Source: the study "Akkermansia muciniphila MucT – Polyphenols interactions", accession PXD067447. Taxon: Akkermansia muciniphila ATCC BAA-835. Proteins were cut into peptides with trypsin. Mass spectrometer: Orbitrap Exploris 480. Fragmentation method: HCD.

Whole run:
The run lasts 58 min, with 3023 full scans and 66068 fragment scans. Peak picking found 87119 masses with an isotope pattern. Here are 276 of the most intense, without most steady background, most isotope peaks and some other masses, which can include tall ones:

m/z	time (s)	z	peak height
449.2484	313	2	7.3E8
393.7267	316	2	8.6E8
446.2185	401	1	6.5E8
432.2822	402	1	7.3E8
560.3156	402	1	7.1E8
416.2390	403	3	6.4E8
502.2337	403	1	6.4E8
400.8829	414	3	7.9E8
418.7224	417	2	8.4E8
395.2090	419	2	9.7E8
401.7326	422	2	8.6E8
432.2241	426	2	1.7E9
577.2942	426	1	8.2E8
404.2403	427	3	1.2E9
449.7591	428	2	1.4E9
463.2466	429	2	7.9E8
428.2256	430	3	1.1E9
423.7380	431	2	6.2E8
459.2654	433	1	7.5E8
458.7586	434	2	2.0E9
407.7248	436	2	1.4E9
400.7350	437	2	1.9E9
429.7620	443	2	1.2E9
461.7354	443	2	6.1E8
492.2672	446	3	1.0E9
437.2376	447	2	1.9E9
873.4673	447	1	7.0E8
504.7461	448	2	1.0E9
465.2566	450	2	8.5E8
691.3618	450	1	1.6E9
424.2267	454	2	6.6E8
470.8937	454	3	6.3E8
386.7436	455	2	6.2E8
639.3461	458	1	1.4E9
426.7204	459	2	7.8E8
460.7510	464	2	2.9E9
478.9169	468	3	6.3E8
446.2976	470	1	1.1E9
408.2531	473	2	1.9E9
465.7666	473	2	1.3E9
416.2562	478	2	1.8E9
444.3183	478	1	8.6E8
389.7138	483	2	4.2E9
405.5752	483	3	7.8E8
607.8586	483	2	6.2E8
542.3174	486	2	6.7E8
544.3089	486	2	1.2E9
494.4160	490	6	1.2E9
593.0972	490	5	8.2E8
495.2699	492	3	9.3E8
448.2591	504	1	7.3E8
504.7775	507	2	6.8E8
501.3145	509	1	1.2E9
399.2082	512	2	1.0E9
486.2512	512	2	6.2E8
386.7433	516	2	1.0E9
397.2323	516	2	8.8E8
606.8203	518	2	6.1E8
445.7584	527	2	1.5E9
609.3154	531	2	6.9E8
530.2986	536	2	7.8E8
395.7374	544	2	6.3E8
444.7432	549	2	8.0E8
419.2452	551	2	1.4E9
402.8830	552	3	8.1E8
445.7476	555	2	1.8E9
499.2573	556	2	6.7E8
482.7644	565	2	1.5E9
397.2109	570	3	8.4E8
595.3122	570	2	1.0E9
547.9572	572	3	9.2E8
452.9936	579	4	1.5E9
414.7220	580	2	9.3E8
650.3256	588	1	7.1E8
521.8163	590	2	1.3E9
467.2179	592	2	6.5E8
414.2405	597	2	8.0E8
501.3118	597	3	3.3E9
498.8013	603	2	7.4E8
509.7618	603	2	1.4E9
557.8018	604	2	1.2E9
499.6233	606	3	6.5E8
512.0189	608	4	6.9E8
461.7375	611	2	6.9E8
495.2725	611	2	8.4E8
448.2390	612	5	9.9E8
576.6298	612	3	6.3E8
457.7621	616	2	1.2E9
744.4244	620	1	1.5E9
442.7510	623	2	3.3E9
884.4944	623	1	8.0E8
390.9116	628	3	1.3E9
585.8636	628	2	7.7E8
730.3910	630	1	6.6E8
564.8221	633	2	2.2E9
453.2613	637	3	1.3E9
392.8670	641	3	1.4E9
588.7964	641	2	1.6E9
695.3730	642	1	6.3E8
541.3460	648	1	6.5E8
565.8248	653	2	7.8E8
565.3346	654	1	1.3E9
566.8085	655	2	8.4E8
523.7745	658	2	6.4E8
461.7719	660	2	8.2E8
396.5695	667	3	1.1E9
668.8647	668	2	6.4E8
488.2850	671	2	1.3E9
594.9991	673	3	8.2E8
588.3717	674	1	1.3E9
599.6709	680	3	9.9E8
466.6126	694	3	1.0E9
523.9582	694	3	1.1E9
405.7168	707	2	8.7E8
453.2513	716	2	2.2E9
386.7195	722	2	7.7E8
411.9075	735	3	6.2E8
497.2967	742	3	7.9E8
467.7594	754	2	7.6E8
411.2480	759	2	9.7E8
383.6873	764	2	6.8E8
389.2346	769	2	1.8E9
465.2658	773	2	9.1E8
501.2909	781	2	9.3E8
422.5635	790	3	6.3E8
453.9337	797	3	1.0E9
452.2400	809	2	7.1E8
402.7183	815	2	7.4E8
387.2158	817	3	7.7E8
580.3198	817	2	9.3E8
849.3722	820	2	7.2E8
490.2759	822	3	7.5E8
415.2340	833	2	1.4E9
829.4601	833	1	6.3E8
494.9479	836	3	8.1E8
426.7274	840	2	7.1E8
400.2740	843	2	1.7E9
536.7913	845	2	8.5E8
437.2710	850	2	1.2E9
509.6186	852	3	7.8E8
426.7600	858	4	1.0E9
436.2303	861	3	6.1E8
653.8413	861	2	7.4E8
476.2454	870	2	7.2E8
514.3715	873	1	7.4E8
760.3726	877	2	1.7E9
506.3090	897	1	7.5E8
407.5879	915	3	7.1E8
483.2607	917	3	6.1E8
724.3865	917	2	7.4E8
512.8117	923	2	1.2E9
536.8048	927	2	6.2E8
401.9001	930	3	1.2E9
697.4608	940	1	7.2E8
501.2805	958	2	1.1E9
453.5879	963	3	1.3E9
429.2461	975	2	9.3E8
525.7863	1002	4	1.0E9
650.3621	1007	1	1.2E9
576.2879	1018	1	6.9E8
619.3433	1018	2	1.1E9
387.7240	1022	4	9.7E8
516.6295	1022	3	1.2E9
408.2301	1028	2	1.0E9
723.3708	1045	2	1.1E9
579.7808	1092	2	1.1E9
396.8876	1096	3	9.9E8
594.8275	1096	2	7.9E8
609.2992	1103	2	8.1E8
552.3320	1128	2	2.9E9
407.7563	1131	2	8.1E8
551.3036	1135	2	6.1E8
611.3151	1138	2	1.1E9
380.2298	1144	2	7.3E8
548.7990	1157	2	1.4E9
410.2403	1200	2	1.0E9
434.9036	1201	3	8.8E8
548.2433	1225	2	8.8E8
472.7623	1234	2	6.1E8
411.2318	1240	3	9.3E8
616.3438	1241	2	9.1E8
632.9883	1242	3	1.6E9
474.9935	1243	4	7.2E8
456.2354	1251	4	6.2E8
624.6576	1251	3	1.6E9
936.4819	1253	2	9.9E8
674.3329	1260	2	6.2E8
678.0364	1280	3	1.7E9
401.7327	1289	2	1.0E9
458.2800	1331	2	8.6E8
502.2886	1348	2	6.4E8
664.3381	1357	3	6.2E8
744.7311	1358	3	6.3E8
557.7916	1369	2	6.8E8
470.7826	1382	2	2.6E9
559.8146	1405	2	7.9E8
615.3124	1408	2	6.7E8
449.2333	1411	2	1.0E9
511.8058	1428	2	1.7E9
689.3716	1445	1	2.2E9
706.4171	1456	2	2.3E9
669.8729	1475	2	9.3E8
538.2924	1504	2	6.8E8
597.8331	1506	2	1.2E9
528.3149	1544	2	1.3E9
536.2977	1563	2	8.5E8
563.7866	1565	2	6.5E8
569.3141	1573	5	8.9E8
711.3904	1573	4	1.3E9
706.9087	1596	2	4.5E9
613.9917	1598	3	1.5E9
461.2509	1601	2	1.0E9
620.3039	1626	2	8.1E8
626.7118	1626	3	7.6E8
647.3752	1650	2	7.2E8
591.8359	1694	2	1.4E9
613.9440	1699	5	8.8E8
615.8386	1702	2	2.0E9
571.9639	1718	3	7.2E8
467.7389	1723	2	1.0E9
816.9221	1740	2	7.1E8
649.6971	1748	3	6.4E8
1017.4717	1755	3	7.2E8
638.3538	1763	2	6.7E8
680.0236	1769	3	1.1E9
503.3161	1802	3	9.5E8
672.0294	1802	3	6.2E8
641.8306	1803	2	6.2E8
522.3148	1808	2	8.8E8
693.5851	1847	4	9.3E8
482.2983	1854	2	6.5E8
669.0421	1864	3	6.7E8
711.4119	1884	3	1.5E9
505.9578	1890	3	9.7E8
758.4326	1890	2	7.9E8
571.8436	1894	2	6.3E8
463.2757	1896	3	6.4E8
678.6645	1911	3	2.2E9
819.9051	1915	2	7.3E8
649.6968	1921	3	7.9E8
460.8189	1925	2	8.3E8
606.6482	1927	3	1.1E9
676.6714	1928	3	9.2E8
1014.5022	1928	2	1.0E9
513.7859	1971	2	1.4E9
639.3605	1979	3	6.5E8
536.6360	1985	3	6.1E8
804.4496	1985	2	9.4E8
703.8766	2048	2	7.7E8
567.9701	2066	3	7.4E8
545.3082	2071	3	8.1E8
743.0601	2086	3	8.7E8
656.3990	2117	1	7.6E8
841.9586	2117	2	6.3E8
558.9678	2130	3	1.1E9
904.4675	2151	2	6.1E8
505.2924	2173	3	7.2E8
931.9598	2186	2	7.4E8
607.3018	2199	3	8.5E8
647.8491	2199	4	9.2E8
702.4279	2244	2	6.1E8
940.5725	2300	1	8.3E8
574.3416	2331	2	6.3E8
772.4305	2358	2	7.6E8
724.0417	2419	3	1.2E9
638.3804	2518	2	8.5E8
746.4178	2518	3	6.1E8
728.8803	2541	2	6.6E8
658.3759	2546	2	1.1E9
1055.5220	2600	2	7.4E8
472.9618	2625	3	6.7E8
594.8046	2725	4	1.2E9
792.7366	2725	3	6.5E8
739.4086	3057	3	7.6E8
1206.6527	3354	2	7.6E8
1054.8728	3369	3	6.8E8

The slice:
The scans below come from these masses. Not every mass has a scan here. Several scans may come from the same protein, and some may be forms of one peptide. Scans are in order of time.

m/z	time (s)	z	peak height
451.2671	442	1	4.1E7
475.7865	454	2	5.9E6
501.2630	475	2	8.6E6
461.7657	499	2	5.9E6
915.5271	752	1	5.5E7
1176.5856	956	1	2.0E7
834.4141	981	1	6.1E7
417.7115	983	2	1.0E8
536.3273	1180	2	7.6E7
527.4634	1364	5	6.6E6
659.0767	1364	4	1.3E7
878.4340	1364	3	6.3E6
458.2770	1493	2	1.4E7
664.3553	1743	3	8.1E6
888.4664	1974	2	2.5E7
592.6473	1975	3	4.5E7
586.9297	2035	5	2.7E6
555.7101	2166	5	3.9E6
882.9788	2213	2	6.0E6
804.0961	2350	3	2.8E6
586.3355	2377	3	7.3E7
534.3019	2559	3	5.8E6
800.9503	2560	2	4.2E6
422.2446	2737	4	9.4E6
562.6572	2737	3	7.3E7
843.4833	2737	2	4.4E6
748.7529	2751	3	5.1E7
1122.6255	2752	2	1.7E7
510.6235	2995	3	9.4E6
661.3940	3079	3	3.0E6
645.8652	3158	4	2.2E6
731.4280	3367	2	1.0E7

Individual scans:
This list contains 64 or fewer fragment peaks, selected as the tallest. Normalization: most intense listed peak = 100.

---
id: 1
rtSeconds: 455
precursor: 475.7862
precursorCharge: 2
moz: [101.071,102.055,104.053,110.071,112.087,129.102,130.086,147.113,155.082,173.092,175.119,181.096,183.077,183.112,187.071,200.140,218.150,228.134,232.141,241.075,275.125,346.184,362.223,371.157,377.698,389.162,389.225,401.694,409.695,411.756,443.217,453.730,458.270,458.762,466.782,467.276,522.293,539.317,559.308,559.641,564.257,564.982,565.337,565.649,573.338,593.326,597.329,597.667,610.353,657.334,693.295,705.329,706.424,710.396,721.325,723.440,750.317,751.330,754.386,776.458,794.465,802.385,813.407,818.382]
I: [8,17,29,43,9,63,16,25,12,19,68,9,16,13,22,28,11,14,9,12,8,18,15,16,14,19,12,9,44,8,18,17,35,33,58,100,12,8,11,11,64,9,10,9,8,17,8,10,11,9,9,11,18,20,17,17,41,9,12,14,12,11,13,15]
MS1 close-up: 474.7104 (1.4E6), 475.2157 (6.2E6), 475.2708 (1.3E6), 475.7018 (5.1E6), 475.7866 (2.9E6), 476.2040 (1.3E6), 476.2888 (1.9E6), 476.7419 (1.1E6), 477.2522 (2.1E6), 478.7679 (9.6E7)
Matched peaks: 175.119 -> y1; 539.317 -> y4; 610.353 -> y5; 723.440 -> y6; 362.223 -> y6++; 411.756 -> y7++; 228.134 -> b2; 776.458 -> b7; 522.293 -> y4-NH3; 593.326 -> y5-NH3; 101.071 -> a1; 200.140 -> a2; 466.782 -> precursor-H2O++; 467.276 -> precursor-NH3++; 110.071 -> immonium H; 112.087 -> immonium R-NH3
Candidates, best first:
1. QVLAHARR [secure, 98%]
Protein: ATPase AAA-2 domain protein (Amuc_0059, B2ULB6)

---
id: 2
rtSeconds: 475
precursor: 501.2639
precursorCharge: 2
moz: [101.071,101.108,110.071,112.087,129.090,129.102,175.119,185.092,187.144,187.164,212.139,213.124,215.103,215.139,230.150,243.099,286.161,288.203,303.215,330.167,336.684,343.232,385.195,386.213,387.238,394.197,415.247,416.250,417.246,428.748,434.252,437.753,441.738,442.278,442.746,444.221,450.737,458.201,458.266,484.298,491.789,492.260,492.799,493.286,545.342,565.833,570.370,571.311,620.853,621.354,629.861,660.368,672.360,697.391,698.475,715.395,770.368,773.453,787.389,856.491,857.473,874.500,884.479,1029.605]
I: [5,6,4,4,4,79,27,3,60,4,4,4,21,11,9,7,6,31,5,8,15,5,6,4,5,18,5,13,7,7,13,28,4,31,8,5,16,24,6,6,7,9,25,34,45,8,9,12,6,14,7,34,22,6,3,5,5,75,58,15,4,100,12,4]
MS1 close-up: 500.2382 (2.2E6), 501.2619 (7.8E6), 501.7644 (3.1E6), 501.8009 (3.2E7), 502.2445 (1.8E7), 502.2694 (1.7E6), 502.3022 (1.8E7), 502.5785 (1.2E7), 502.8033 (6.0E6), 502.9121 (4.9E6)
Matched peaks: 175.119 -> y1; 303.215 -> y2; 434.252 -> y3; 571.311 -> y4; 286.161 -> y4++; 672.360 -> y5; 336.684 -> y5++; 787.389 -> y6; 394.197 -> y6++; 450.737 -> y7++; 215.139 -> b2; 330.167 -> b3; 770.368 -> y6-NH3; 385.195 -> y6-H2O++; 441.738 -> y7-H2O++; 187.144 -> a2; 492.260 -> precursor-H2O++; 101.108 -> immonium K; 110.071 -> immonium H; 112.087 -> immonium R-NH3
Candidates, best first:
1. TLDTHMKR [secure, 99%]
Protein: Two component transcriptional regulator, winged helix family (Amuc_1110, B2UR51)
Probably mixed in: KTLDKEIR, 2+, precursor 501.80. Ions: 230.150 -> b2; 288.203 -> y2; 343.232 -> b3; 417.246 -> y3; 545.342 -> y4; 660.368 -> y5; 715.395 -> b6; 773.453 -> y6; 874.500 -> y7

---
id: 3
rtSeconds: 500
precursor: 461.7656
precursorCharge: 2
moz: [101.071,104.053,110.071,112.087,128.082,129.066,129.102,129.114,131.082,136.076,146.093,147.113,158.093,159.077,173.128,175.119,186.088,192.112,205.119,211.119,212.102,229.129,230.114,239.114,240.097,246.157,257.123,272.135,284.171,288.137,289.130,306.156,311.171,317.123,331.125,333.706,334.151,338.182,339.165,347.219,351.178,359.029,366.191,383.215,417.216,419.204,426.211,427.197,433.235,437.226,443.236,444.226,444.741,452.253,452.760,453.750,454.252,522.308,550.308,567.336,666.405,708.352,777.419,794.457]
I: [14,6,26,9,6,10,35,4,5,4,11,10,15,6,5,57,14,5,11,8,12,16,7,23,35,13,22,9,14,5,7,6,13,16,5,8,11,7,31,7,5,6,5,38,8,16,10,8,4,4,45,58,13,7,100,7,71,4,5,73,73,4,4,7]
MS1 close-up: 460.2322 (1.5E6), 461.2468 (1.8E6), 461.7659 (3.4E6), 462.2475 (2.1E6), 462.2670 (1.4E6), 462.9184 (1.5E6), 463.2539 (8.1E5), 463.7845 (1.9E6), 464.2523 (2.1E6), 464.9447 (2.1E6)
Matched peaks: 175.119 -> y1; 246.157 -> y2; 383.215 -> y3; 454.252 -> y4; 567.336 -> y5; 284.171 -> y5++; 666.405 -> y6; 333.706 -> y6++; 794.457 -> y7; 257.123 -> b2; 158.093 -> y1-NH3; 366.191 -> y3-NH3; 437.226 -> y4-NH3; 550.308 -> y5-NH3; 239.114 -> b2-H2O; 240.097 -> b2-NH3; 338.182 -> b3-H2O; 339.165 -> b3-NH3; 452.253 -> b4-NH3; 522.308 -> b5-H2O; 101.071 -> a1; 229.129 -> a2; 452.760 -> precursor-H2O++; 110.071 -> immonium H; 112.087 -> immonium R-NH3; 129.114 -> immonium R
Candidates, best first:
1. QQVLAHAR [secure, 99%]
Protein: ATPase AAA-2 domain protein (Amuc_0059, B2ULB6)

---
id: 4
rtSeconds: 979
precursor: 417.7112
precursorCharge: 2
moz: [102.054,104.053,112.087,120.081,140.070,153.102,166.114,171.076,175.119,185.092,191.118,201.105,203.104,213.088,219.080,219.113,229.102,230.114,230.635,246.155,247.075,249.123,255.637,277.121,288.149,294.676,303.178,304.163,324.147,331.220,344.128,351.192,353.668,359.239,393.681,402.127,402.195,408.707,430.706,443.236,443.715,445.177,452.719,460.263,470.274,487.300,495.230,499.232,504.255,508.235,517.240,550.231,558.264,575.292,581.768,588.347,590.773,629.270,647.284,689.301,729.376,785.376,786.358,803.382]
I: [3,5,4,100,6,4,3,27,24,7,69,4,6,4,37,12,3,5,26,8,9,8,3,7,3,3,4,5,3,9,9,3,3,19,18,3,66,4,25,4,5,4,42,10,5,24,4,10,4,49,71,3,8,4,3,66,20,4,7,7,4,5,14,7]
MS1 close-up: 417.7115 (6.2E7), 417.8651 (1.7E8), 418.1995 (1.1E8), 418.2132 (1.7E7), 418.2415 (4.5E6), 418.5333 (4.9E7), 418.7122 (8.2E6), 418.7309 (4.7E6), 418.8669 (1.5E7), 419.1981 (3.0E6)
Matched peaks: 175.119 -> y1; 246.155 -> y2; 359.239 -> y3; 487.300 -> y4; 588.347 -> y5; 294.676 -> y5++; 247.075 -> b2; 470.274 -> y4-NH3; 351.192 -> y6-H2O++; 219.080 -> a2; 408.707 -> precursor-H2O++; 104.053 -> immonium M; 112.087 -> immonium R-NH3
Candidates, best first:
1. DMTQLAR [secure, 98%]
Protein: ATPase AAA-2 domain protein (Amuc_0059, B2ULB6)

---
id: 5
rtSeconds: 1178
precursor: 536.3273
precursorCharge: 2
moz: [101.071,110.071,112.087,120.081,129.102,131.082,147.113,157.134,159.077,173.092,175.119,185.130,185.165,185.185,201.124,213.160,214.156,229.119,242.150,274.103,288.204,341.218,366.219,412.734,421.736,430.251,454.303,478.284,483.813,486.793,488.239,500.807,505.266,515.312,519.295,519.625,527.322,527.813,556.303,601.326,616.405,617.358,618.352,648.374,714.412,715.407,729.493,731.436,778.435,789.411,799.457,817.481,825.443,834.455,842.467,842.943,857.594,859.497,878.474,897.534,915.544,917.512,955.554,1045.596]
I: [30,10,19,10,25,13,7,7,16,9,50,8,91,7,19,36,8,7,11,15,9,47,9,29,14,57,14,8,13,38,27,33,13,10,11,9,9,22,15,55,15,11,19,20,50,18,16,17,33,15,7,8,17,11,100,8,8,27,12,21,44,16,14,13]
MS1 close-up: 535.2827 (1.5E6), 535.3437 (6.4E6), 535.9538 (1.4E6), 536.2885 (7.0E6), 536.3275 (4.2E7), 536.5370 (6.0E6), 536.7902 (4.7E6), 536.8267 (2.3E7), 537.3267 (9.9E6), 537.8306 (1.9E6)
Matched peaks: 175.119 -> y1; 505.266 -> y3; 618.352 -> y4; 731.436 -> y5; 366.219 -> y5++; 859.497 -> y6; 430.251 -> y6++; 486.793 -> y7++; 213.160 -> b2; 341.218 -> b3; 454.303 -> b4; 897.534 -> b7; 488.239 -> y3-NH3; 601.326 -> y4-NH3; 714.412 -> y5-NH3; 842.467 -> y6-NH3; 421.736 -> y6-NH3++; 955.554 -> y7-NH3; 478.284 -> y7-NH3++; 185.165 -> a2; 527.322 -> precursor-H2O++; 527.813 -> precursor-NH3++; 214.156 -> internal IQ-CO; 242.150 -> internal IQ; 101.071 -> immonium Q; 112.087 -> immonium R-NH3
Candidates, best first:
1. VIQILC[+71.0371]RR [favoured, 75%]
Protein: ATPase AAA-2 domain protein (Amuc_0059, B2ULB6), if the peptide is right

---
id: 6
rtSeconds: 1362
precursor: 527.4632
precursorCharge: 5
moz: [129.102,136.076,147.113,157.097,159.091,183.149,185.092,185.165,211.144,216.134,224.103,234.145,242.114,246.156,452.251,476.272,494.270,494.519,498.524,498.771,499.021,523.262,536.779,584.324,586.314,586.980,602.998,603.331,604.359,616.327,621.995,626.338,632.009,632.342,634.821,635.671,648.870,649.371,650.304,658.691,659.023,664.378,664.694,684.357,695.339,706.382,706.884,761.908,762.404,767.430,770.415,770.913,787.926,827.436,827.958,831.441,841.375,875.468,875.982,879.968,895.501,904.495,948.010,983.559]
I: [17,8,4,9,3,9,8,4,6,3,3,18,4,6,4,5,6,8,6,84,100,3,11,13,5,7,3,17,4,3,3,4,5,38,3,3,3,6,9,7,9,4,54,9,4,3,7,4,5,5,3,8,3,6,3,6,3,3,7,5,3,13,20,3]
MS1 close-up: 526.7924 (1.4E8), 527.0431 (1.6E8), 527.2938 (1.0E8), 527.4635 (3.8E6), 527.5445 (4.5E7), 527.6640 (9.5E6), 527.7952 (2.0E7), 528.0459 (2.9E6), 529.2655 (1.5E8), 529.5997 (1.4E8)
Matched peaks: 246.156 -> y2; 536.779 -> y10++; 586.314 -> y11++; 650.304 -> b12++; 136.076 -> immonium Y
Candidates, best first:
1. LGHYGNRGSLEDYVGNREIAADAR [uncertain, 60%]
Protein: ROK family protein (Amuc_0097, B2ULP8), if the peptide is right

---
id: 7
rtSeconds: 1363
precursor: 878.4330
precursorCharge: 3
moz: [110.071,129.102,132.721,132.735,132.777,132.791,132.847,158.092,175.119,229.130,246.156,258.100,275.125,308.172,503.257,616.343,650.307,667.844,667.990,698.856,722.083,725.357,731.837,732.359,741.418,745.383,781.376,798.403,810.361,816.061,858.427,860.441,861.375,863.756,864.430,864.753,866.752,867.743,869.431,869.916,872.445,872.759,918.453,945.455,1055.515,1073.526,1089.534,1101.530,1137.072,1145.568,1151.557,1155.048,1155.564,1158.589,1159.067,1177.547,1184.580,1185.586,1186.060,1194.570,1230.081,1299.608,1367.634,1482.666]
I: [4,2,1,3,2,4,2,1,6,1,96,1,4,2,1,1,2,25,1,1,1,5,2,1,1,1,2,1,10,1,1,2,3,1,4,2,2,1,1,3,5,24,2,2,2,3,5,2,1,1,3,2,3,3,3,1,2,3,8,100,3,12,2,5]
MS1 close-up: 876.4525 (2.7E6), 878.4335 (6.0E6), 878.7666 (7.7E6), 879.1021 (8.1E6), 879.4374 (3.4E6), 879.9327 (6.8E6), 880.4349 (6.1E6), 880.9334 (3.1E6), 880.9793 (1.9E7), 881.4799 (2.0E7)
Matched peaks: 175.119 -> y1; 246.156 -> y2; 503.257 -> y5; 616.343 -> y6; 745.383 -> y7; 667.844 -> y12++; 725.357 -> y13++; 918.453 -> y17++; 308.172 -> b3; 798.403 -> b7; 1184.580 -> b11; 1299.608 -> b12; 650.307 -> b12++; 731.837 -> b13++; 781.376 -> b14++; 1101.530 -> b20++; 1194.570 -> b22++; 1230.081 -> b23++; 158.092 -> y1-NH3; 229.130 -> y2-NH3; 1055.515 -> y10-NH3; 1073.526 -> y20-NH3++; 1155.048 -> y21-NH3++; 1186.060 -> b22-NH3++; 872.759 -> precursor-NH3+++; 110.071 -> immonium H
Candidates, best first:
1. LGHYGNRGSLEDYVGNREIAADAR [secure, 99%]
Protein: ROK family protein (Amuc_0097, B2ULP8)

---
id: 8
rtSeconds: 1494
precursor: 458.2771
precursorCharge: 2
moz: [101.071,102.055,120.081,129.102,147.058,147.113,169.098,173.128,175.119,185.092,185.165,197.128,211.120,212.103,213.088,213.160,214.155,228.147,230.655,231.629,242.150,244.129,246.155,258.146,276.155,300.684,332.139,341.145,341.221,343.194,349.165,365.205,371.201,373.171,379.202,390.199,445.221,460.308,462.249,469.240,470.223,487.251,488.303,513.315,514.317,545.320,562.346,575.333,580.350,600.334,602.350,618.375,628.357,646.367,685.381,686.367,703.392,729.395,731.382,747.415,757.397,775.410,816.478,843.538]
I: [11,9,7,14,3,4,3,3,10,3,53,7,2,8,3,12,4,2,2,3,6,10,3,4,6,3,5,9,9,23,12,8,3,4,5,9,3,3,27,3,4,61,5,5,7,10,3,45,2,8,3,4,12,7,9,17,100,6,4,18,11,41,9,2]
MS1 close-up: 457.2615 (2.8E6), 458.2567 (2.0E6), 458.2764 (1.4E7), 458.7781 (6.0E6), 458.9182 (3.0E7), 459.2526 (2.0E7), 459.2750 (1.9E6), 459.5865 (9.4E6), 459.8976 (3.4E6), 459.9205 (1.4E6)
Matched peaks: 175.119 -> y1; 349.165 -> y2; 462.249 -> y3; 575.333 -> y4; 703.392 -> y5; 816.478 -> y6; 213.160 -> b2; 341.221 -> b3; 332.139 -> y2-NH3; 445.221 -> y3-NH3; 686.367 -> y5-NH3; 185.165 -> a2; 214.155 -> internal IQ-CO; 242.150 -> internal IQ; 101.071 -> immonium Q
Candidates, best first:
1. VIQILC[+71.0371]R [favoured, 75%]
Protein: ATPase AAA-2 domain protein (Amuc_0059, B2ULB6), if the peptide is right

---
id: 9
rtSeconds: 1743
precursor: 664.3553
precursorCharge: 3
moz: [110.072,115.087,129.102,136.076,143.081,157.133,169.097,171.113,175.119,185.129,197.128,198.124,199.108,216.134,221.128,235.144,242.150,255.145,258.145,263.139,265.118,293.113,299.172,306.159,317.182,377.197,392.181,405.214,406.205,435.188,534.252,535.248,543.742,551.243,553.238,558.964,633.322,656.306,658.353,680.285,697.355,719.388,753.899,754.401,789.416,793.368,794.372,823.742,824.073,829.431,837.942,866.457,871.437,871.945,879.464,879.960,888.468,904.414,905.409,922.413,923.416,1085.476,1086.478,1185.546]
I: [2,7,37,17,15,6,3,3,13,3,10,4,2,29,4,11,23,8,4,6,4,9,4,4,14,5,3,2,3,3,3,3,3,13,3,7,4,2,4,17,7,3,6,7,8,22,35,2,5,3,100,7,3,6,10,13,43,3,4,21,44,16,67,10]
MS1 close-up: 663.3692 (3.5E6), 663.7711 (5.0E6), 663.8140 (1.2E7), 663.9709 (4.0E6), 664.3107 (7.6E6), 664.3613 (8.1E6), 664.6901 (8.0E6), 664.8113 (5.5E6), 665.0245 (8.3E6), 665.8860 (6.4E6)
Matched peaks: 175.119 -> y1; 719.388 -> y6; 633.322 -> y11++; 697.355 -> y12++; 753.899 -> y13++; 789.416 -> y14++; 837.942 -> y15++; 558.964 -> y15+++; 888.468 -> y16++; 216.134 -> b2; 317.182 -> b3; 829.431 -> y15-NH3++; 879.464 -> y16-H2O++; 879.960 -> y16-NH3++; 198.124 -> b2-H2O; 199.108 -> b2-NH3; 299.172 -> b3-H2O; 658.353 -> precursor-H2O+++; 754.401 -> y13++ iso1
Candidates, best first:
1. SKTPALQAFGRDMTQLAR [probable, 90%]
Protein: ATPase AAA-2 domain protein (Amuc_0059, B2ULB6)

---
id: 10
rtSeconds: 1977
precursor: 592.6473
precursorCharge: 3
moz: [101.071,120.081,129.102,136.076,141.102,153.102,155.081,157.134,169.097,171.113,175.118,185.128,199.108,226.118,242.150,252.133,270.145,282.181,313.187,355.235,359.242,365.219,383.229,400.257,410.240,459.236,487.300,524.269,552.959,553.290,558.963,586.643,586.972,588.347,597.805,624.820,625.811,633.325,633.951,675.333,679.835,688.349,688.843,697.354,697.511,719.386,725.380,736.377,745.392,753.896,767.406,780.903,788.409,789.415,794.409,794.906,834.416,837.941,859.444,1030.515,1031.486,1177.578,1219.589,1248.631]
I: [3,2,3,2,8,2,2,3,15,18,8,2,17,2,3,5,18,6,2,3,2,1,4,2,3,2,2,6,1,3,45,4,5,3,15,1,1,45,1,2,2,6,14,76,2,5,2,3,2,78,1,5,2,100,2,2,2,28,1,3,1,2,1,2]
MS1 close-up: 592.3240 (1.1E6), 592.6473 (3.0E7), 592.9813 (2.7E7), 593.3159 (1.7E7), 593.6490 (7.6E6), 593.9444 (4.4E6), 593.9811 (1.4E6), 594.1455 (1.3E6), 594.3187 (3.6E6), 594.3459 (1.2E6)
Relative to scan 9, this peptide measures about 215.12 Da lighter. Recurring here: scan 9's y1, y6, y11++, y12++, y13++, y14++, y15++ and y15+++.
Matched peaks: 175.118 -> y1; 359.242 -> y3; 487.300 -> y4; 588.347 -> y5; 719.386 -> y6; 834.416 -> y7; 524.269 -> y9++; 597.805 -> y10++; 633.325 -> y11++; 697.354 -> y12++; 753.896 -> y13++; 789.415 -> y14++; 837.941 -> y15++; 558.963 -> y15+++; 199.108 -> b2; 270.145 -> b3; 383.229 -> b4; 1030.515 -> y9-NH3; 1177.578 -> y10-NH3; 688.349 -> y12-H2O++; 688.843 -> y12-NH3++; 780.903 -> y14-NH3++; 252.133 -> b3-H2O; 365.219 -> b4-H2O; 171.113 -> a2; 242.150 -> a3; 355.235 -> a4; 586.643 -> precursor-H2O+++; 586.972 -> precursor-NH3+++; 141.102 -> internal PA-CO; 157.134 -> internal AL-CO; 169.097 -> internal PA; 185.128 -> internal AL; 282.181 -> internal PAL; 313.187 -> internal ALQ; 410.240 -> internal PALQ; 101.071 -> immonium Q; 120.081 -> immonium F
Candidates, best first:
1. TPALQAFGRDMTQLAR [secure, 99%]
Protein: ATPase AAA-2 domain protein (Amuc_0059, B2ULB6)

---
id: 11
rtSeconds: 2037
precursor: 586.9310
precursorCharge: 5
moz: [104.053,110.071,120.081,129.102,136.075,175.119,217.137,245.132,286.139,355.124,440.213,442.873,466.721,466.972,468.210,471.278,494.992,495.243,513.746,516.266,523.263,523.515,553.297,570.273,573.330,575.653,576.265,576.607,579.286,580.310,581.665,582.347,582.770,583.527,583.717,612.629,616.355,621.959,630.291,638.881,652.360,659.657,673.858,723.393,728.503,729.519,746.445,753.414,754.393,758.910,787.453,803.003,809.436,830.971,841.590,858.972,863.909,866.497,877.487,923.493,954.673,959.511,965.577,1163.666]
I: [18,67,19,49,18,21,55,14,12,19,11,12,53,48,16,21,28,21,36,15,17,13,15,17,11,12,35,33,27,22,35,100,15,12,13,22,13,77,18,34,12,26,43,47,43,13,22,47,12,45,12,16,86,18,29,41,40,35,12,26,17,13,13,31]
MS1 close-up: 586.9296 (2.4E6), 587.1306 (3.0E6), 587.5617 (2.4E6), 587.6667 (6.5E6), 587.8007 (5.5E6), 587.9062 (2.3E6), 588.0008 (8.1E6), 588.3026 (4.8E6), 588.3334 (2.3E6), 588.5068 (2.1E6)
Matched peaks: 728.503 -> y7; 841.590 -> y8; 954.673 -> y9; 803.003 -> y15++; 513.746 -> b8++; 442.873 -> b10+++; 863.909 -> b14++; 576.265 -> b14+++; 621.959 -> b15+++; 659.657 -> b16+++; 129.102 -> y1-H2O; 583.527 -> precursor-NH3^5; 110.071 -> immonium H; 120.081 -> immonium F; 136.075 -> immonium Y
Candidates, best first:
1. READRFNHHYIGTEHLLLGLLKLGK [probable, 90%]
Protein: ATPase AAA-2 domain protein (Amuc_0059, B2ULB6)
Probably mixed in: QAGDLLPTVITVYKDK, 3+, precursor 587.67. Ions: 553.297 -> y4; 753.414 -> y6; 866.497 -> y7; 1163.666 -> y10

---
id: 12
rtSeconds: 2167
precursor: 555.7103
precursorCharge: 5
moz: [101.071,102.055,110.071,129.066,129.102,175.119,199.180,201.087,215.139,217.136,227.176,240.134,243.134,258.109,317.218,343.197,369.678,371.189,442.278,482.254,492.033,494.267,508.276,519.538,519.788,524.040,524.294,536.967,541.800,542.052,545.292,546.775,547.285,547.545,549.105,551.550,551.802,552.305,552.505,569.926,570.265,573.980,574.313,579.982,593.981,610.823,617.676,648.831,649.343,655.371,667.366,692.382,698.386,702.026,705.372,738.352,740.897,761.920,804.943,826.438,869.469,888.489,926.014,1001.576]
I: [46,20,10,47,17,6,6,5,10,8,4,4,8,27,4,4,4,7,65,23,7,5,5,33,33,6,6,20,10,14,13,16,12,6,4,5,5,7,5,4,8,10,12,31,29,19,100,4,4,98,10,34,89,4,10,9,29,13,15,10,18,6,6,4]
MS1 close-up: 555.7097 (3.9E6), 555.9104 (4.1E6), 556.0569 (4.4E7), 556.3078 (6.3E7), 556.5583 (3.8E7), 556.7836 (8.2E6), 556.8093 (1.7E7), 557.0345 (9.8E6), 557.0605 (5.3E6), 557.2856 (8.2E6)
Matched peaks: 317.218 -> y3; 201.087 -> b2; 569.926 -> b14+++; 702.026 -> b18+++; 129.102 -> y1-H2O; 102.055 -> a1; 552.305 -> precursor-NH3^5; 110.071 -> immonium H; 552.505 -> precursor-NH3^5 iso1; 570.265 -> b14+++ iso1
Candidates, best first:
1. EADRFNHHYIGTEHLLLGLLKLGK [uncertain, 60%]
Protein: ATPase AAA-2 domain protein (Amuc_0059, B2ULB6), if the peptide is right

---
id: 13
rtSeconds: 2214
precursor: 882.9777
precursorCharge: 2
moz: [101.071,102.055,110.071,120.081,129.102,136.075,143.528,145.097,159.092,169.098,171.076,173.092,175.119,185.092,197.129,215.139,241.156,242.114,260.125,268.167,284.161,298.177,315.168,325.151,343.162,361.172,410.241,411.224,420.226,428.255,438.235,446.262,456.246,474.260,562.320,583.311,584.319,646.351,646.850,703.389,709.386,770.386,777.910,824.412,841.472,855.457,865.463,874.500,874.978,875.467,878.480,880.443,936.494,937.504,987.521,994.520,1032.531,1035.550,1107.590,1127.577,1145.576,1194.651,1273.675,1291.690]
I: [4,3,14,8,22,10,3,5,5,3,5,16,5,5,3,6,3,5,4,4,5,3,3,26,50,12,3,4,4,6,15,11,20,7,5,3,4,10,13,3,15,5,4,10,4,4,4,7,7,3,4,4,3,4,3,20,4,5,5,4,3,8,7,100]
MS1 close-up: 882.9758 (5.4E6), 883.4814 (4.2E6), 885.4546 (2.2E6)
Matched peaks: 562.320 -> y6; 709.386 -> y7; 824.412 -> y8; 937.504 -> y9; 994.520 -> y10; 1107.590 -> y11; 1194.651 -> y12; 1291.690 -> y13; 646.351 -> y13++; 173.092 -> b2; 260.125 -> b3; 361.172 -> b4; 474.260 -> b5; 129.102 -> y1-H2O; 1273.675 -> y13-H2O; 242.114 -> b3-H2O; 343.162 -> b4-H2O; 456.246 -> b5-H2O; 145.097 -> a2; 446.262 -> a5; 185.092 -> internal PS; 197.129 -> internal TI-H2O; 215.139 -> internal TI; 298.177 -> internal IPS; 583.311 -> internal PSIGID; 120.081 -> immonium F; 646.850 -> y13++ iso1
Candidates, best first:
1. TASTIPSIGIDFGGTSIK [secure, 99%]
Protein: ROK family protein (Amuc_0097, B2ULP8)

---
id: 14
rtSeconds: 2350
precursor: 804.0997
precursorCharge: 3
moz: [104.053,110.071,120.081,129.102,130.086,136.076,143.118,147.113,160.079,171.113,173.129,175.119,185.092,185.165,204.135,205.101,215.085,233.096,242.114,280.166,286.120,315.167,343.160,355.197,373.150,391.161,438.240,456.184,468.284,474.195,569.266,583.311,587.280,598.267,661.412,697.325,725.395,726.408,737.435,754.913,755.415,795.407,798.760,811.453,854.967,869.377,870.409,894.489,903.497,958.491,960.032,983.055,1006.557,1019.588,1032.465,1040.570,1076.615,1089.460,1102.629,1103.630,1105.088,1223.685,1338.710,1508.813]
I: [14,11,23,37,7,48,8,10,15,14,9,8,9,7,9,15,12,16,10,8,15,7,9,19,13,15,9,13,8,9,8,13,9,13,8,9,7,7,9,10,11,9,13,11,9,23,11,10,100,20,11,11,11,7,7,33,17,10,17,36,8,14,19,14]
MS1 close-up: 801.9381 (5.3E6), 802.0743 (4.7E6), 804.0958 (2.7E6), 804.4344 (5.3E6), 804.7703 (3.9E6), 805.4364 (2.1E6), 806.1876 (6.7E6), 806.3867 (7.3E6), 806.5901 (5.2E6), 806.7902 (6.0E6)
Matched peaks: 147.113 -> y1; 173.129 -> y3++; 661.412 -> y6; 1019.588 -> y10; 1076.615 -> y11; 1223.685 -> y12; 1338.710 -> y13; 726.408 -> y14++; 1508.813 -> y15; 754.913 -> y15++; 811.453 -> y16++; 854.967 -> y17++; 903.497 -> y18++; 960.032 -> y19++; 233.096 -> b2; 391.161 -> b4; 129.102 -> y1-H2O; 130.086 -> y1-NH3; 894.489 -> y18-H2O++; 215.085 -> b2-H2O; 286.120 -> b3-H2O; 373.150 -> b4-H2O; 474.195 -> b5-H2O; 587.280 -> b6-H2O; 205.101 -> a2; 143.118 -> internal IG-CO; 171.113 -> internal IG; 185.092 -> internal PS; 355.197 -> internal PSIG; 468.284 -> internal PSIGI; 583.311 -> internal PSIGID; 104.053 -> immonium M; 120.081 -> immonium F; 755.415 -> y15++ iso1
Candidates, best first:
1. MTASTIPSIGIDFGGTSIKMGVVK [secure, 99%]
Protein: ROK family protein (Amuc_0097, B2ULP8)

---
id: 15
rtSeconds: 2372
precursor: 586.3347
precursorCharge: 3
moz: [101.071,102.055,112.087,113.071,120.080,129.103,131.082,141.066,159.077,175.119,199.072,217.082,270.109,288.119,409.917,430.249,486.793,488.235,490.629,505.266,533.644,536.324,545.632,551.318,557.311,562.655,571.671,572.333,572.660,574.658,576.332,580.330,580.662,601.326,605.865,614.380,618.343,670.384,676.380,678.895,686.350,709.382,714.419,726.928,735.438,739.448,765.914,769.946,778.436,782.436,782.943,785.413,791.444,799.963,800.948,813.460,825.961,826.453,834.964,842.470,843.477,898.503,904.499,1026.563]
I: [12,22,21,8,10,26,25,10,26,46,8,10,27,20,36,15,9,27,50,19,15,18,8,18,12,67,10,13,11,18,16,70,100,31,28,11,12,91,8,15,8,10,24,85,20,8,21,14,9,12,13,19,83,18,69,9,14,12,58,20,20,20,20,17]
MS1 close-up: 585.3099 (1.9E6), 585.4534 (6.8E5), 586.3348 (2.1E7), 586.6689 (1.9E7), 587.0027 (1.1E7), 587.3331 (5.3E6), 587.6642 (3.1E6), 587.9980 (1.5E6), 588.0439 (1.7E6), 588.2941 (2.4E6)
Matched peaks: 175.119 -> y1; 505.266 -> y3; 618.343 -> y4; 430.249 -> y6++; 486.793 -> y7++; 536.324 -> y8++; 614.380 -> y9++; 678.895 -> y10++; 735.438 -> y11++; 490.629 -> y11+++; 799.963 -> y12++; 533.644 -> y12+++; 843.477 -> y13++; 562.655 -> y13+++; 159.077 -> b2; 288.119 -> b3; 686.350 -> b6; 785.413 -> b7; 898.503 -> b8; 1026.563 -> b9; 488.235 -> y3-NH3; 601.326 -> y4-NH3; 714.419 -> y5-NH3; 842.470 -> y6-NH3; 605.865 -> y9-NH3++; 670.384 -> y10-NH3++; 726.928 -> y11-NH3++; 791.444 -> y12-NH3++; 834.964 -> y13-NH3++; 141.066 -> b2-H2O; 270.109 -> b3-H2O; 782.943 -> b13-H2O++; 131.082 -> a2; 580.330 -> precursor-H2O+++; 580.662 -> precursor-NH3+++; 199.072 -> internal SE-H2O; 217.082 -> internal SE; 101.071 -> immonium Q; 102.055 -> immonium E; 112.087 -> immonium R-NH3
Candidates, best first:
1. ASEIERVIQILC[+71.0371]RR [favoured, 75%]
Protein: ATPase AAA-2 domain protein (Amuc_0059, B2ULB6), if the peptide is right

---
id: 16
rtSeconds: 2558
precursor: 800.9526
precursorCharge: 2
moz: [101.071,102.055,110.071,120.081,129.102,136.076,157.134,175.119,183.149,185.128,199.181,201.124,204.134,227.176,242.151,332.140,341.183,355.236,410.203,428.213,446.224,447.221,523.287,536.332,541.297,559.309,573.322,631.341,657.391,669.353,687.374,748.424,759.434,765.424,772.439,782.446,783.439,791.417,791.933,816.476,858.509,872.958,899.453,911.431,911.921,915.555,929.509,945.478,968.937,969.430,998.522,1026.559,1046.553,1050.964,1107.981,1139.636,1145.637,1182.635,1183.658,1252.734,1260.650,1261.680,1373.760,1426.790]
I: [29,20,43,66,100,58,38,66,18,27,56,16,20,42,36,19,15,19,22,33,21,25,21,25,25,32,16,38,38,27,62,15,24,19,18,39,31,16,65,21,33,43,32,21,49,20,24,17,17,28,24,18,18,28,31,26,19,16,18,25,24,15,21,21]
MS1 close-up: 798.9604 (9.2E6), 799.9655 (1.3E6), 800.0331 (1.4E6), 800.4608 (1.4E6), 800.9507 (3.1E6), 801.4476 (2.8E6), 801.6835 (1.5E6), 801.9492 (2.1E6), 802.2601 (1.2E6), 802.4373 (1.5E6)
Matched peaks: 175.119 -> y1; 816.476 -> y6; 915.555 -> y7; 536.332 -> y8++; 657.391 -> y10++; 765.424 -> y12++; 1026.559 -> b9; 1139.636 -> b10; 1252.734 -> b11; 1426.790 -> b12; 332.140 -> y2-NH3; 1183.658 -> y9-NH3; 791.933 -> precursor-H2O++; 101.071 -> immonium Q; 102.055 -> immonium E
Candidates, best first:
1. ASEIERVIQILC[+71.0371]R [probable, 90%]
Protein: ATPase AAA-2 domain protein (Amuc_0059, B2ULB6)

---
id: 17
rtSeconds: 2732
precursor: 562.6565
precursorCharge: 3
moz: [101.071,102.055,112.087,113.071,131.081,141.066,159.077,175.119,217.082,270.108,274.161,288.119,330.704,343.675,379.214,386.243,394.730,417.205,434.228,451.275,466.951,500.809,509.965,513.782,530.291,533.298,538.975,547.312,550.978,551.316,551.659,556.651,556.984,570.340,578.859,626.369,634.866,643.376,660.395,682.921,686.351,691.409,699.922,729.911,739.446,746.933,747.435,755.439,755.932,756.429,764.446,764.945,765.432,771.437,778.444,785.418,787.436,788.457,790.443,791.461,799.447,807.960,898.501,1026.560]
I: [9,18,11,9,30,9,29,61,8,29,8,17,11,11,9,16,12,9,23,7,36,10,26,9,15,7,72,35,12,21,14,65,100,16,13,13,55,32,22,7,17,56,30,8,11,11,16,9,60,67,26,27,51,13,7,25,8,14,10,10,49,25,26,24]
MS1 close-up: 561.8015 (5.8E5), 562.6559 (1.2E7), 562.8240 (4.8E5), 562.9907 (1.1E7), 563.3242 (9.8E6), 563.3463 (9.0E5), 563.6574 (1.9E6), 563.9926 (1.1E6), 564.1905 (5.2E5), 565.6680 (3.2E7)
Compared with scan 16, this peptide measures about 85.06 Da heavier. Recurring here: that scan's b9 and y1. Shifted by that mass, divided by the ion's charge: that scan's y8++ to 578.859 (y9++ here), y10++ to 699.922 (y11++ here), y12++ to 807.960 (y13++ here).
Matched peaks: 175.119 -> y1; 434.228 -> y3; 547.312 -> y4; 274.161 -> y4++; 660.395 -> y5; 330.704 -> y5++; 788.457 -> y6; 394.730 -> y6++; 451.275 -> y7++; 500.809 -> y8++; 578.859 -> y9++; 643.376 -> y10++; 699.922 -> y11++; 466.951 -> y11+++; 764.446 -> y12++; 509.965 -> y12+++; 807.960 -> y13++; 538.975 -> y13+++; 159.077 -> b2; 288.119 -> b3; 686.351 -> b6; 343.675 -> b6++; 785.418 -> b7; 898.501 -> b8; 1026.560 -> b9; 513.782 -> b9++; 756.429 -> b13++; 417.205 -> y3-NH3; 530.291 -> y4-NH3; 771.437 -> y6-NH3; 570.340 -> y9-NH3++; 634.866 -> y10-NH3++; 691.409 -> y11-NH3++; 755.439 -> y12-H2O++; 755.932 -> y12-NH3++; 799.447 -> y13-NH3++; 141.066 -> b2-H2O; 270.108 -> b3-H2O; 131.081 -> a2; 556.651 -> precursor-H2O+++; 556.984 -> precursor-NH3+++; 217.082 -> internal SE; 101.071 -> immonium Q; 102.055 -> immonium E; 112.087 -> immonium R-NH3; 764.945 -> y12++ iso1
Candidates, best first:
1. ASEIERVIQILCRR [secure, 99%]
Protein: ATPase AAA-2 domain protein (Amuc_0059, B2ULB6)

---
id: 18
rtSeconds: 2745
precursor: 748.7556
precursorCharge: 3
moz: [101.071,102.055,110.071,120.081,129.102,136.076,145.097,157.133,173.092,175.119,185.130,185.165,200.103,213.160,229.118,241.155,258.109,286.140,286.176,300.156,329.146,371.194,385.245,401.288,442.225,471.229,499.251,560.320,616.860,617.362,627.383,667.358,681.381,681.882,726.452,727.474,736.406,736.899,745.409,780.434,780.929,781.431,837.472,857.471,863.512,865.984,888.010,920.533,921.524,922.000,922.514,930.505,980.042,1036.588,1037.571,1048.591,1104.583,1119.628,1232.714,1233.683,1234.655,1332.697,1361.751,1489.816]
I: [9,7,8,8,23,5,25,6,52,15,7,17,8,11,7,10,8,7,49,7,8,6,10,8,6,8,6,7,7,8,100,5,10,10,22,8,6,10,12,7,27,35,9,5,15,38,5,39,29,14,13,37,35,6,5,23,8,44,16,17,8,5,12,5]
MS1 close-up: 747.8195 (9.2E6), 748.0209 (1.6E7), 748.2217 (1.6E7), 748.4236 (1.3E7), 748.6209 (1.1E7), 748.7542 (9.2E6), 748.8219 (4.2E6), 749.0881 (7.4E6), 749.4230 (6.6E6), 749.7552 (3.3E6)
Matched peaks: 175.119 -> y1; 401.288 -> y3; 627.383 -> y5; 726.452 -> y6; 863.512 -> y7; 920.533 -> y8; 1048.591 -> y9; 1119.628 -> y10; 560.320 -> y10++; 1232.714 -> y11; 616.860 -> y11++; 1361.751 -> y12; 681.381 -> y12++; 1489.816 -> y13; 745.409 -> y13++; 780.929 -> y14++; 837.472 -> y15++; 865.984 -> y16++; 930.505 -> y17++; 980.042 -> y18++; 1036.588 -> y19++; 173.092 -> b2; 286.176 -> b3; 385.245 -> b4; 736.406 -> y13-H2O++; 736.899 -> y13-NH3++; 857.471 -> y16-NH3++; 145.097 -> a2; 157.133 -> internal AI-CO; 185.130 -> internal AI; 185.165 -> internal IV-CO; 200.103 -> internal AQ; 213.160 -> internal IV; 229.118 -> internal VE; 258.109 -> internal QE; 286.140 -> internal VEG; 300.156 -> internal EGL; 329.146 -> internal AQE; 371.194 -> internal QEI; 101.071 -> immonium Q; 102.055 -> immonium E; 110.071 -> immonium H; 617.362 -> y11++ iso1; 681.882 -> y12++ iso1; 781.431 -> y14++ iso1
Candidates, best first:
1. TAIVEGLAQEIAQGHVPELLR [probable, 90%]
Protein: ATPase AAA-2 domain protein (Amuc_0059, B2ULB6)

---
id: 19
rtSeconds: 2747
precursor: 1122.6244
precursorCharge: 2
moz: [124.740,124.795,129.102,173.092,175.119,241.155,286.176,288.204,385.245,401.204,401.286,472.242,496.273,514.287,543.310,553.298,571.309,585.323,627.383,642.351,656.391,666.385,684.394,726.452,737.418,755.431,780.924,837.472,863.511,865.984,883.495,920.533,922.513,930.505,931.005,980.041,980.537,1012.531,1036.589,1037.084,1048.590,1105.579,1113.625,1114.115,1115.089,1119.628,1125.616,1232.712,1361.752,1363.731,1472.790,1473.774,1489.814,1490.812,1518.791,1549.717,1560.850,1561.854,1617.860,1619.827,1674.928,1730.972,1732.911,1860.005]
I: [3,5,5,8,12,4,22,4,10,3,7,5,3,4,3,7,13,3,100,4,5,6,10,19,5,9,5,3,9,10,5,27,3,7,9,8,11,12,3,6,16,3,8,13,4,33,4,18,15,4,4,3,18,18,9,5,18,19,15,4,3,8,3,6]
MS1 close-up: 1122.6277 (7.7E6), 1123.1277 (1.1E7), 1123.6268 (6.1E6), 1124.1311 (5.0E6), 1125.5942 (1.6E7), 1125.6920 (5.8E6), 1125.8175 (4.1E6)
The same neutral mass as scan 18, in a different charge state and at about the same time. Shared peaks include scan 18's y12, y13, y14++, y15++, y16++, y17++, y18++ and y19++.
Matched peaks: 175.119 -> y1; 288.204 -> y2; 401.286 -> y3; 627.383 -> y5; 726.452 -> y6; 863.511 -> y7; 920.533 -> y8; 1048.590 -> y9; 1119.628 -> y10; 1232.712 -> y11; 1361.752 -> y12; 1489.814 -> y13; 1560.850 -> y14; 780.924 -> y14++; 837.472 -> y15++; 865.984 -> y16++; 1860.005 -> y17; 930.505 -> y17++; 980.041 -> y18++; 1036.589 -> y19++; 173.092 -> b2; 286.176 -> b3; 385.245 -> b4; 514.287 -> b5; 571.309 -> b6; 684.394 -> b7; 755.431 -> b8; 883.495 -> b9; 1012.531 -> b10; 1125.616 -> b11; 1518.791 -> b15; 1617.860 -> b16; 1472.790 -> y13-NH3; 496.273 -> b5-H2O; 553.298 -> b6-H2O; 666.385 -> b7-H2O; 737.418 -> b8-H2O; 1363.731 -> b14-H2O; 1113.625 -> precursor-H2O++; 1114.115 -> precursor-NH3++; 931.005 -> y17++ iso1; 980.537 -> y18++ iso1; 1037.084 -> y19++ iso1; 1490.812 -> y13 iso1; 1561.854 -> y14 iso1
Candidates, best first:
1. TAIVEGLAQEIAQGHVPELLR [secure, 99%]
Protein: ATPase AAA-2 domain protein (Amuc_0059, B2ULB6)

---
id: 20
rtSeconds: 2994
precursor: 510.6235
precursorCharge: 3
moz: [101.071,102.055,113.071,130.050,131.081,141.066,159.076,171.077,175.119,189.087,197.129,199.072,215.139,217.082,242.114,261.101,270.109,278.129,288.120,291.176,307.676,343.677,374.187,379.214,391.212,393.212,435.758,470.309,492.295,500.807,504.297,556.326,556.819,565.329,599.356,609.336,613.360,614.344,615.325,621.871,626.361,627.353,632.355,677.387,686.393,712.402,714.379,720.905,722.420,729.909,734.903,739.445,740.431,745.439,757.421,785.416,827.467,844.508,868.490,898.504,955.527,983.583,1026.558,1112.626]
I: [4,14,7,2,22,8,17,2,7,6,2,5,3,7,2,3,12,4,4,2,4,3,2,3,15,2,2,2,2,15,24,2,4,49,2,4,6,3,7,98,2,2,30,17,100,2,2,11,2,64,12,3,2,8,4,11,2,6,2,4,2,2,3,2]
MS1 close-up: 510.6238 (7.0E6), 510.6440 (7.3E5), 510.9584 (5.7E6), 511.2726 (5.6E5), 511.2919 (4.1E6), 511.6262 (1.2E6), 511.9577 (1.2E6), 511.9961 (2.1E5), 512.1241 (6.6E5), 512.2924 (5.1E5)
Against scan 16, this peptide measures about 71.04 Da lighter. The peaks in common include that scan's b9 and y1. Moved by the same mass, divided by the ion's charge: that scan's y6 to 745.439, y7 to 844.508, y8++ to 500.807, y10++ to 621.871, y12++ to 729.909.
Matched peaks: 175.119 -> y1; 278.129 -> y2; 391.212 -> y3; 504.297 -> y4; 632.355 -> y5; 745.439 -> y6; 844.508 -> y7; 500.807 -> y8++; 565.329 -> y9++; 621.871 -> y10++; 686.393 -> y11++; 729.909 -> y12++; 159.076 -> b2; 288.120 -> b3; 343.677 -> b6++; 785.416 -> b7; 393.212 -> b7++; 898.504 -> b8; 1026.558 -> b9; 261.101 -> y2-NH3; 374.187 -> y3-NH3; 615.325 -> y5-NH3; 983.583 -> y8-NH3; 492.295 -> y8-NH3++; 1112.626 -> y9-NH3; 556.326 -> y9-H2O++; 556.819 -> y9-NH3++; 613.360 -> y10-NH3++; 677.387 -> y11-H2O++; 720.905 -> y12-H2O++; 141.066 -> b2-H2O; 270.109 -> b3-H2O; 131.081 -> a2; 757.421 -> a7; 189.087 -> internal SE-CO; 199.072 -> internal SE-H2O; 217.082 -> internal SE; 101.071 -> immonium Q; 102.055 -> immonium E
Candidates, best first:
1. ASEIERVIQILCR [secure, 99%]
Protein: ATPase AAA-2 domain protein (Amuc_0059, B2ULB6)

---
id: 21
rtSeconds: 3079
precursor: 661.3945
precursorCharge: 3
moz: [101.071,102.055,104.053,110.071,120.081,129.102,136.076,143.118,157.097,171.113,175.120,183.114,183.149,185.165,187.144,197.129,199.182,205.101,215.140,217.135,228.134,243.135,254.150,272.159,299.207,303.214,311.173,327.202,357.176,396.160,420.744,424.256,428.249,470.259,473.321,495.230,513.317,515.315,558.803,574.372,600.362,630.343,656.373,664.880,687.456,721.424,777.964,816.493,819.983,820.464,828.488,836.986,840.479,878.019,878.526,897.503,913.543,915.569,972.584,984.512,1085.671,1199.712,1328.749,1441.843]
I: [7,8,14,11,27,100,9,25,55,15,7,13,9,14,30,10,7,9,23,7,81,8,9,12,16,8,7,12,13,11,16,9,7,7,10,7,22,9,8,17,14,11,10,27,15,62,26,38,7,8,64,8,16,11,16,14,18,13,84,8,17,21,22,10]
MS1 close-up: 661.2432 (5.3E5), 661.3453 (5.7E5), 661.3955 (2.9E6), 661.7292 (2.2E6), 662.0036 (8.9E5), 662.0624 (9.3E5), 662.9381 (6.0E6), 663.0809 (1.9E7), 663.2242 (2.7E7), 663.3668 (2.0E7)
Matched peaks: 303.214 -> y2; 473.321 -> y4; 574.372 -> y5; 687.456 -> y6; 816.493 -> y7; 915.569 -> y8; 972.584 -> y9; 1085.671 -> y10; 1199.712 -> y11; 600.362 -> y11++; 1328.749 -> y12; 664.880 -> y12++; 1441.843 -> y13; 721.424 -> y13++; 777.964 -> y14++; 828.488 -> y15++; 878.019 -> y16++; 913.543 -> y17++; 157.097 -> b2; 228.134 -> b3; 327.202 -> b4; 428.249 -> b5; 897.503 -> b9; 656.373 -> y12-NH3++; 819.983 -> y15-NH3++; 129.102 -> a2; 299.207 -> a4; 143.118 -> internal VA-CO; 171.113 -> internal VA; 187.144 -> internal TI-CO; 197.129 -> internal TI-H2O; 215.140 -> internal TI; 243.135 -> internal LE; 254.150 -> internal AVT-H2O; 272.159 -> internal AVT; 357.176 -> internal LEN; 470.259 -> internal ILEN; 102.055 -> immonium E; 878.526 -> y16++ iso1
Candidates, best first:
1. GVAVTILENLGVELTAVRK [secure, 99%]
Protein: ATPase AAA-2 domain protein (Amuc_0059, B2ULB6)

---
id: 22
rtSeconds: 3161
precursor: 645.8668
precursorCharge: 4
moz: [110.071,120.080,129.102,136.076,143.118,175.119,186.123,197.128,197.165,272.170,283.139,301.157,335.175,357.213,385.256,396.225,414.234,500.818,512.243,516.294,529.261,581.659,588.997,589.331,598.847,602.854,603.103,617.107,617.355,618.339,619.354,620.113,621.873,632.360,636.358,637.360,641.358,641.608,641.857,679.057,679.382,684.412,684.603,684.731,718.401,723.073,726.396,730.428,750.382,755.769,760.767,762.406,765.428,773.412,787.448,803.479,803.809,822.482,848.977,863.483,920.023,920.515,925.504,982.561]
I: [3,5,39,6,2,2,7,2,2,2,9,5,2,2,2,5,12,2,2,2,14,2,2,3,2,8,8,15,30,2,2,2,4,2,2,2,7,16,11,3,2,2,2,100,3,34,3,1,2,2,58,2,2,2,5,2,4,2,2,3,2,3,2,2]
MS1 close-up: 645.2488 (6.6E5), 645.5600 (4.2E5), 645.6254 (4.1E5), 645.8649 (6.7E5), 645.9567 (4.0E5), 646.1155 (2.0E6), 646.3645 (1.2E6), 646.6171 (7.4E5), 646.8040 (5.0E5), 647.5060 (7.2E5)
Against scan 20, this peptide measures about 1050.59 Da heavier. Recurring here: that scan's y1, y5 and y10++.
Matched peaks: 175.119 -> y1; 632.360 -> y5; 621.873 -> y10++; 765.428 -> y13++; 581.659 -> y15+++; 619.354 -> y16+++; 684.731 -> y18+++; 723.073 -> y19+++; 760.767 -> y20+++; 803.479 -> y21+++; 602.854 -> y21++++; 822.482 -> y22+++; 617.107 -> y22++++; 414.234 -> b4; 529.261 -> b5; 726.396 -> b14++; 863.483 -> y15-NH3++; 920.023 -> y16-NH3++; 283.139 -> b3-H2O; 396.225 -> b4-H2O; 512.243 -> b5-NH3; 641.358 -> precursor-H2O++++; 641.608 -> precursor-NH3++++; 186.123 -> internal GK; 197.128 -> internal PV; 357.213 -> internal KLD; 603.103 -> y21++++ iso1; 617.355 -> y22++++ iso1; 641.857 -> precursor-NH3++++ iso1; 803.809 -> y21+++ iso1
Candidates, best first:
1. DGKLDPVIGRASEIERVIQILCR [secure, 99%]
Protein: ATPase AAA-2 domain protein (Amuc_0059, B2ULB6)

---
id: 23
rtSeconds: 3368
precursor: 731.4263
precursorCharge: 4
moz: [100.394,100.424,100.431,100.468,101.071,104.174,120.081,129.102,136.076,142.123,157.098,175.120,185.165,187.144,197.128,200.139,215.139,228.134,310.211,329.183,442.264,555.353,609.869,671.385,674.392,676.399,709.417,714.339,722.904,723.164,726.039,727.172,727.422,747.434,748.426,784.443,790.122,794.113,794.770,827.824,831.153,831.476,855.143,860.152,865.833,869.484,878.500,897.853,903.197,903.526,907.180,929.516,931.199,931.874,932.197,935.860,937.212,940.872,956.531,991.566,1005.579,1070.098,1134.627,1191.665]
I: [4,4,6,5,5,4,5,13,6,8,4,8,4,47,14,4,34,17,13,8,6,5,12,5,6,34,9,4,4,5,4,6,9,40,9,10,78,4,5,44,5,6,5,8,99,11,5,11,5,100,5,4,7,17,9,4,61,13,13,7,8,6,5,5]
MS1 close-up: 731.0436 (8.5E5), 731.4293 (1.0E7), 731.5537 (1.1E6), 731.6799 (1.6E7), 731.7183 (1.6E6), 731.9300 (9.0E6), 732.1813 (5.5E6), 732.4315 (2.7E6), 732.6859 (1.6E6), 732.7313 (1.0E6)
Matched peaks: 175.120 -> y1; 609.869 -> y11++; 674.392 -> y12++; 676.399 -> y18+++; 709.417 -> y19+++; 747.434 -> y20+++; 790.122 -> y21+++; 827.824 -> y22+++; 865.833 -> y23+++; 903.526 -> y24+++; 937.212 -> y25+++; 215.139 -> b2; 442.264 -> b4; 555.353 -> b5; 1005.579 -> y18-NH3++; 197.128 -> b2-H2O; 310.211 -> b3-H2O; 878.500 -> b8-H2O; 187.144 -> a2; 727.172 -> precursor-NH3++++; 200.139 -> internal LN-CO; 228.134 -> internal LN; 329.183 -> internal TLN; 101.071 -> immonium Q; 136.076 -> immonium Y; 727.422 -> precursor-NH3++++ iso1
Candidates, best first:
1. ITLNLQNVPLREALEYVARASGLILR [probable, 90%]

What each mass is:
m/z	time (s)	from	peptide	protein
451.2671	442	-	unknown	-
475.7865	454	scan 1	QVLAHARR	ATPase AAA-2 domain protein (B2ULB6)
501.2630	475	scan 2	TLDTHMKR	Two component transcriptional regulator, winged helix family (B2UR51)
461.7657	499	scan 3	QQVLAHAR	ATPase AAA-2 domain protein (B2ULB6)
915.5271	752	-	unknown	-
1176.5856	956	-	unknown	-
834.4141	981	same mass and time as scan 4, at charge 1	DMTQLAR	ATPase AAA-2 domain protein (B2ULB6)
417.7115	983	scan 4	DMTQLAR	ATPase AAA-2 domain protein (B2ULB6)
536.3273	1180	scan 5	VIQILC[+71.0371]RR (uncertain)	ATPase AAA-2 domain protein (B2ULB6), if the peptide is right
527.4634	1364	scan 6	LGHYGNRGSLEDYVGNREIAADAR (uncertain)	ROK family protein (B2ULP8), if the peptide is right
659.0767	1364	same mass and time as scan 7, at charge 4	LGHYGNRGSLEDYVGNREIAADAR	ROK family protein (B2ULP8)
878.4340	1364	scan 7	LGHYGNRGSLEDYVGNREIAADAR	ROK family protein (B2ULP8)
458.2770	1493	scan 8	VIQILC[+71.0371]R (uncertain)	ATPase AAA-2 domain protein (B2ULB6), if the peptide is right
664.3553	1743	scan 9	SKTPALQAFGRDMTQLAR	ATPase AAA-2 domain protein (B2ULB6)
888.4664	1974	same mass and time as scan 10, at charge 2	TPALQAFGRDMTQLAR	ATPase AAA-2 domain protein (B2ULB6)
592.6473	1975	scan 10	TPALQAFGRDMTQLAR	ATPase AAA-2 domain protein (B2ULB6)
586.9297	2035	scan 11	READRFNHHYIGTEHLLLGLLKLGK	ATPase AAA-2 domain protein (B2ULB6)
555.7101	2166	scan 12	EADRFNHHYIGTEHLLLGLLKLGK (uncertain)	ATPase AAA-2 domain protein (B2ULB6), if the peptide is right
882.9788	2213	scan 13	TASTIPSIGIDFGGTSIK	ROK family protein (B2ULP8)
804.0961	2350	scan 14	MTASTIPSIGIDFGGTSIKMGVVK	ROK family protein (B2ULP8)
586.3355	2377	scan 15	ASEIERVIQILC[+71.0371]RR (uncertain)	ATPase AAA-2 domain protein (B2ULB6), if the peptide is right
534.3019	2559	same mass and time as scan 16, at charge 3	ASEIERVIQILC[+71.0371]R	ATPase AAA-2 domain protein (B2ULB6)
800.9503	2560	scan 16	ASEIERVIQILC[+71.0371]R	ATPase AAA-2 domain protein (B2ULB6)
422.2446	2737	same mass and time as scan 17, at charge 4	ASEIERVIQILCRR	ATPase AAA-2 domain protein (B2ULB6)
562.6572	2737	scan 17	ASEIERVIQILCRR	ATPase AAA-2 domain protein (B2ULB6)
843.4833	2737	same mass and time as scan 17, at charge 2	ASEIERVIQILCRR	ATPase AAA-2 domain protein (B2ULB6)
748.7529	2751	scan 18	TAIVEGLAQEIAQGHVPELLR	ATPase AAA-2 domain protein (B2ULB6)
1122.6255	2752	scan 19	TAIVEGLAQEIAQGHVPELLR	ATPase AAA-2 domain protein (B2ULB6)
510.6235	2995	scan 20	ASEIERVIQILCR	ATPase AAA-2 domain protein (B2ULB6)
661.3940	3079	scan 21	GVAVTILENLGVELTAVRK	ATPase AAA-2 domain protein (B2ULB6)
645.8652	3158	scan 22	DGKLDPVIGRASEIERVIQILCR	ATPase AAA-2 domain protein (B2ULB6)
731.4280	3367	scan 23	ITLNLQNVPLREALEYVARASGLILR	-

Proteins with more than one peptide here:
- Scans 1, 3, 4, 9, 10, 11, 16, 17, 18, 19, 20, 21 and 22: 11 peptides of ATPase AAA-2 domain protein (Amuc_0059, B2ULB6). These scans cover residues 9-60, 187-228 and 244-264 of its 860 residues. Scans 5, 8, 12 and 15 may belong here too.
- Scans 7, 13 and 14: 3 peptides of ROK family protein (Amuc_0097, B2ULP8). These scans cover residues 1-24 and 174-197 of its 319 residues. Scan 6 may belong here too.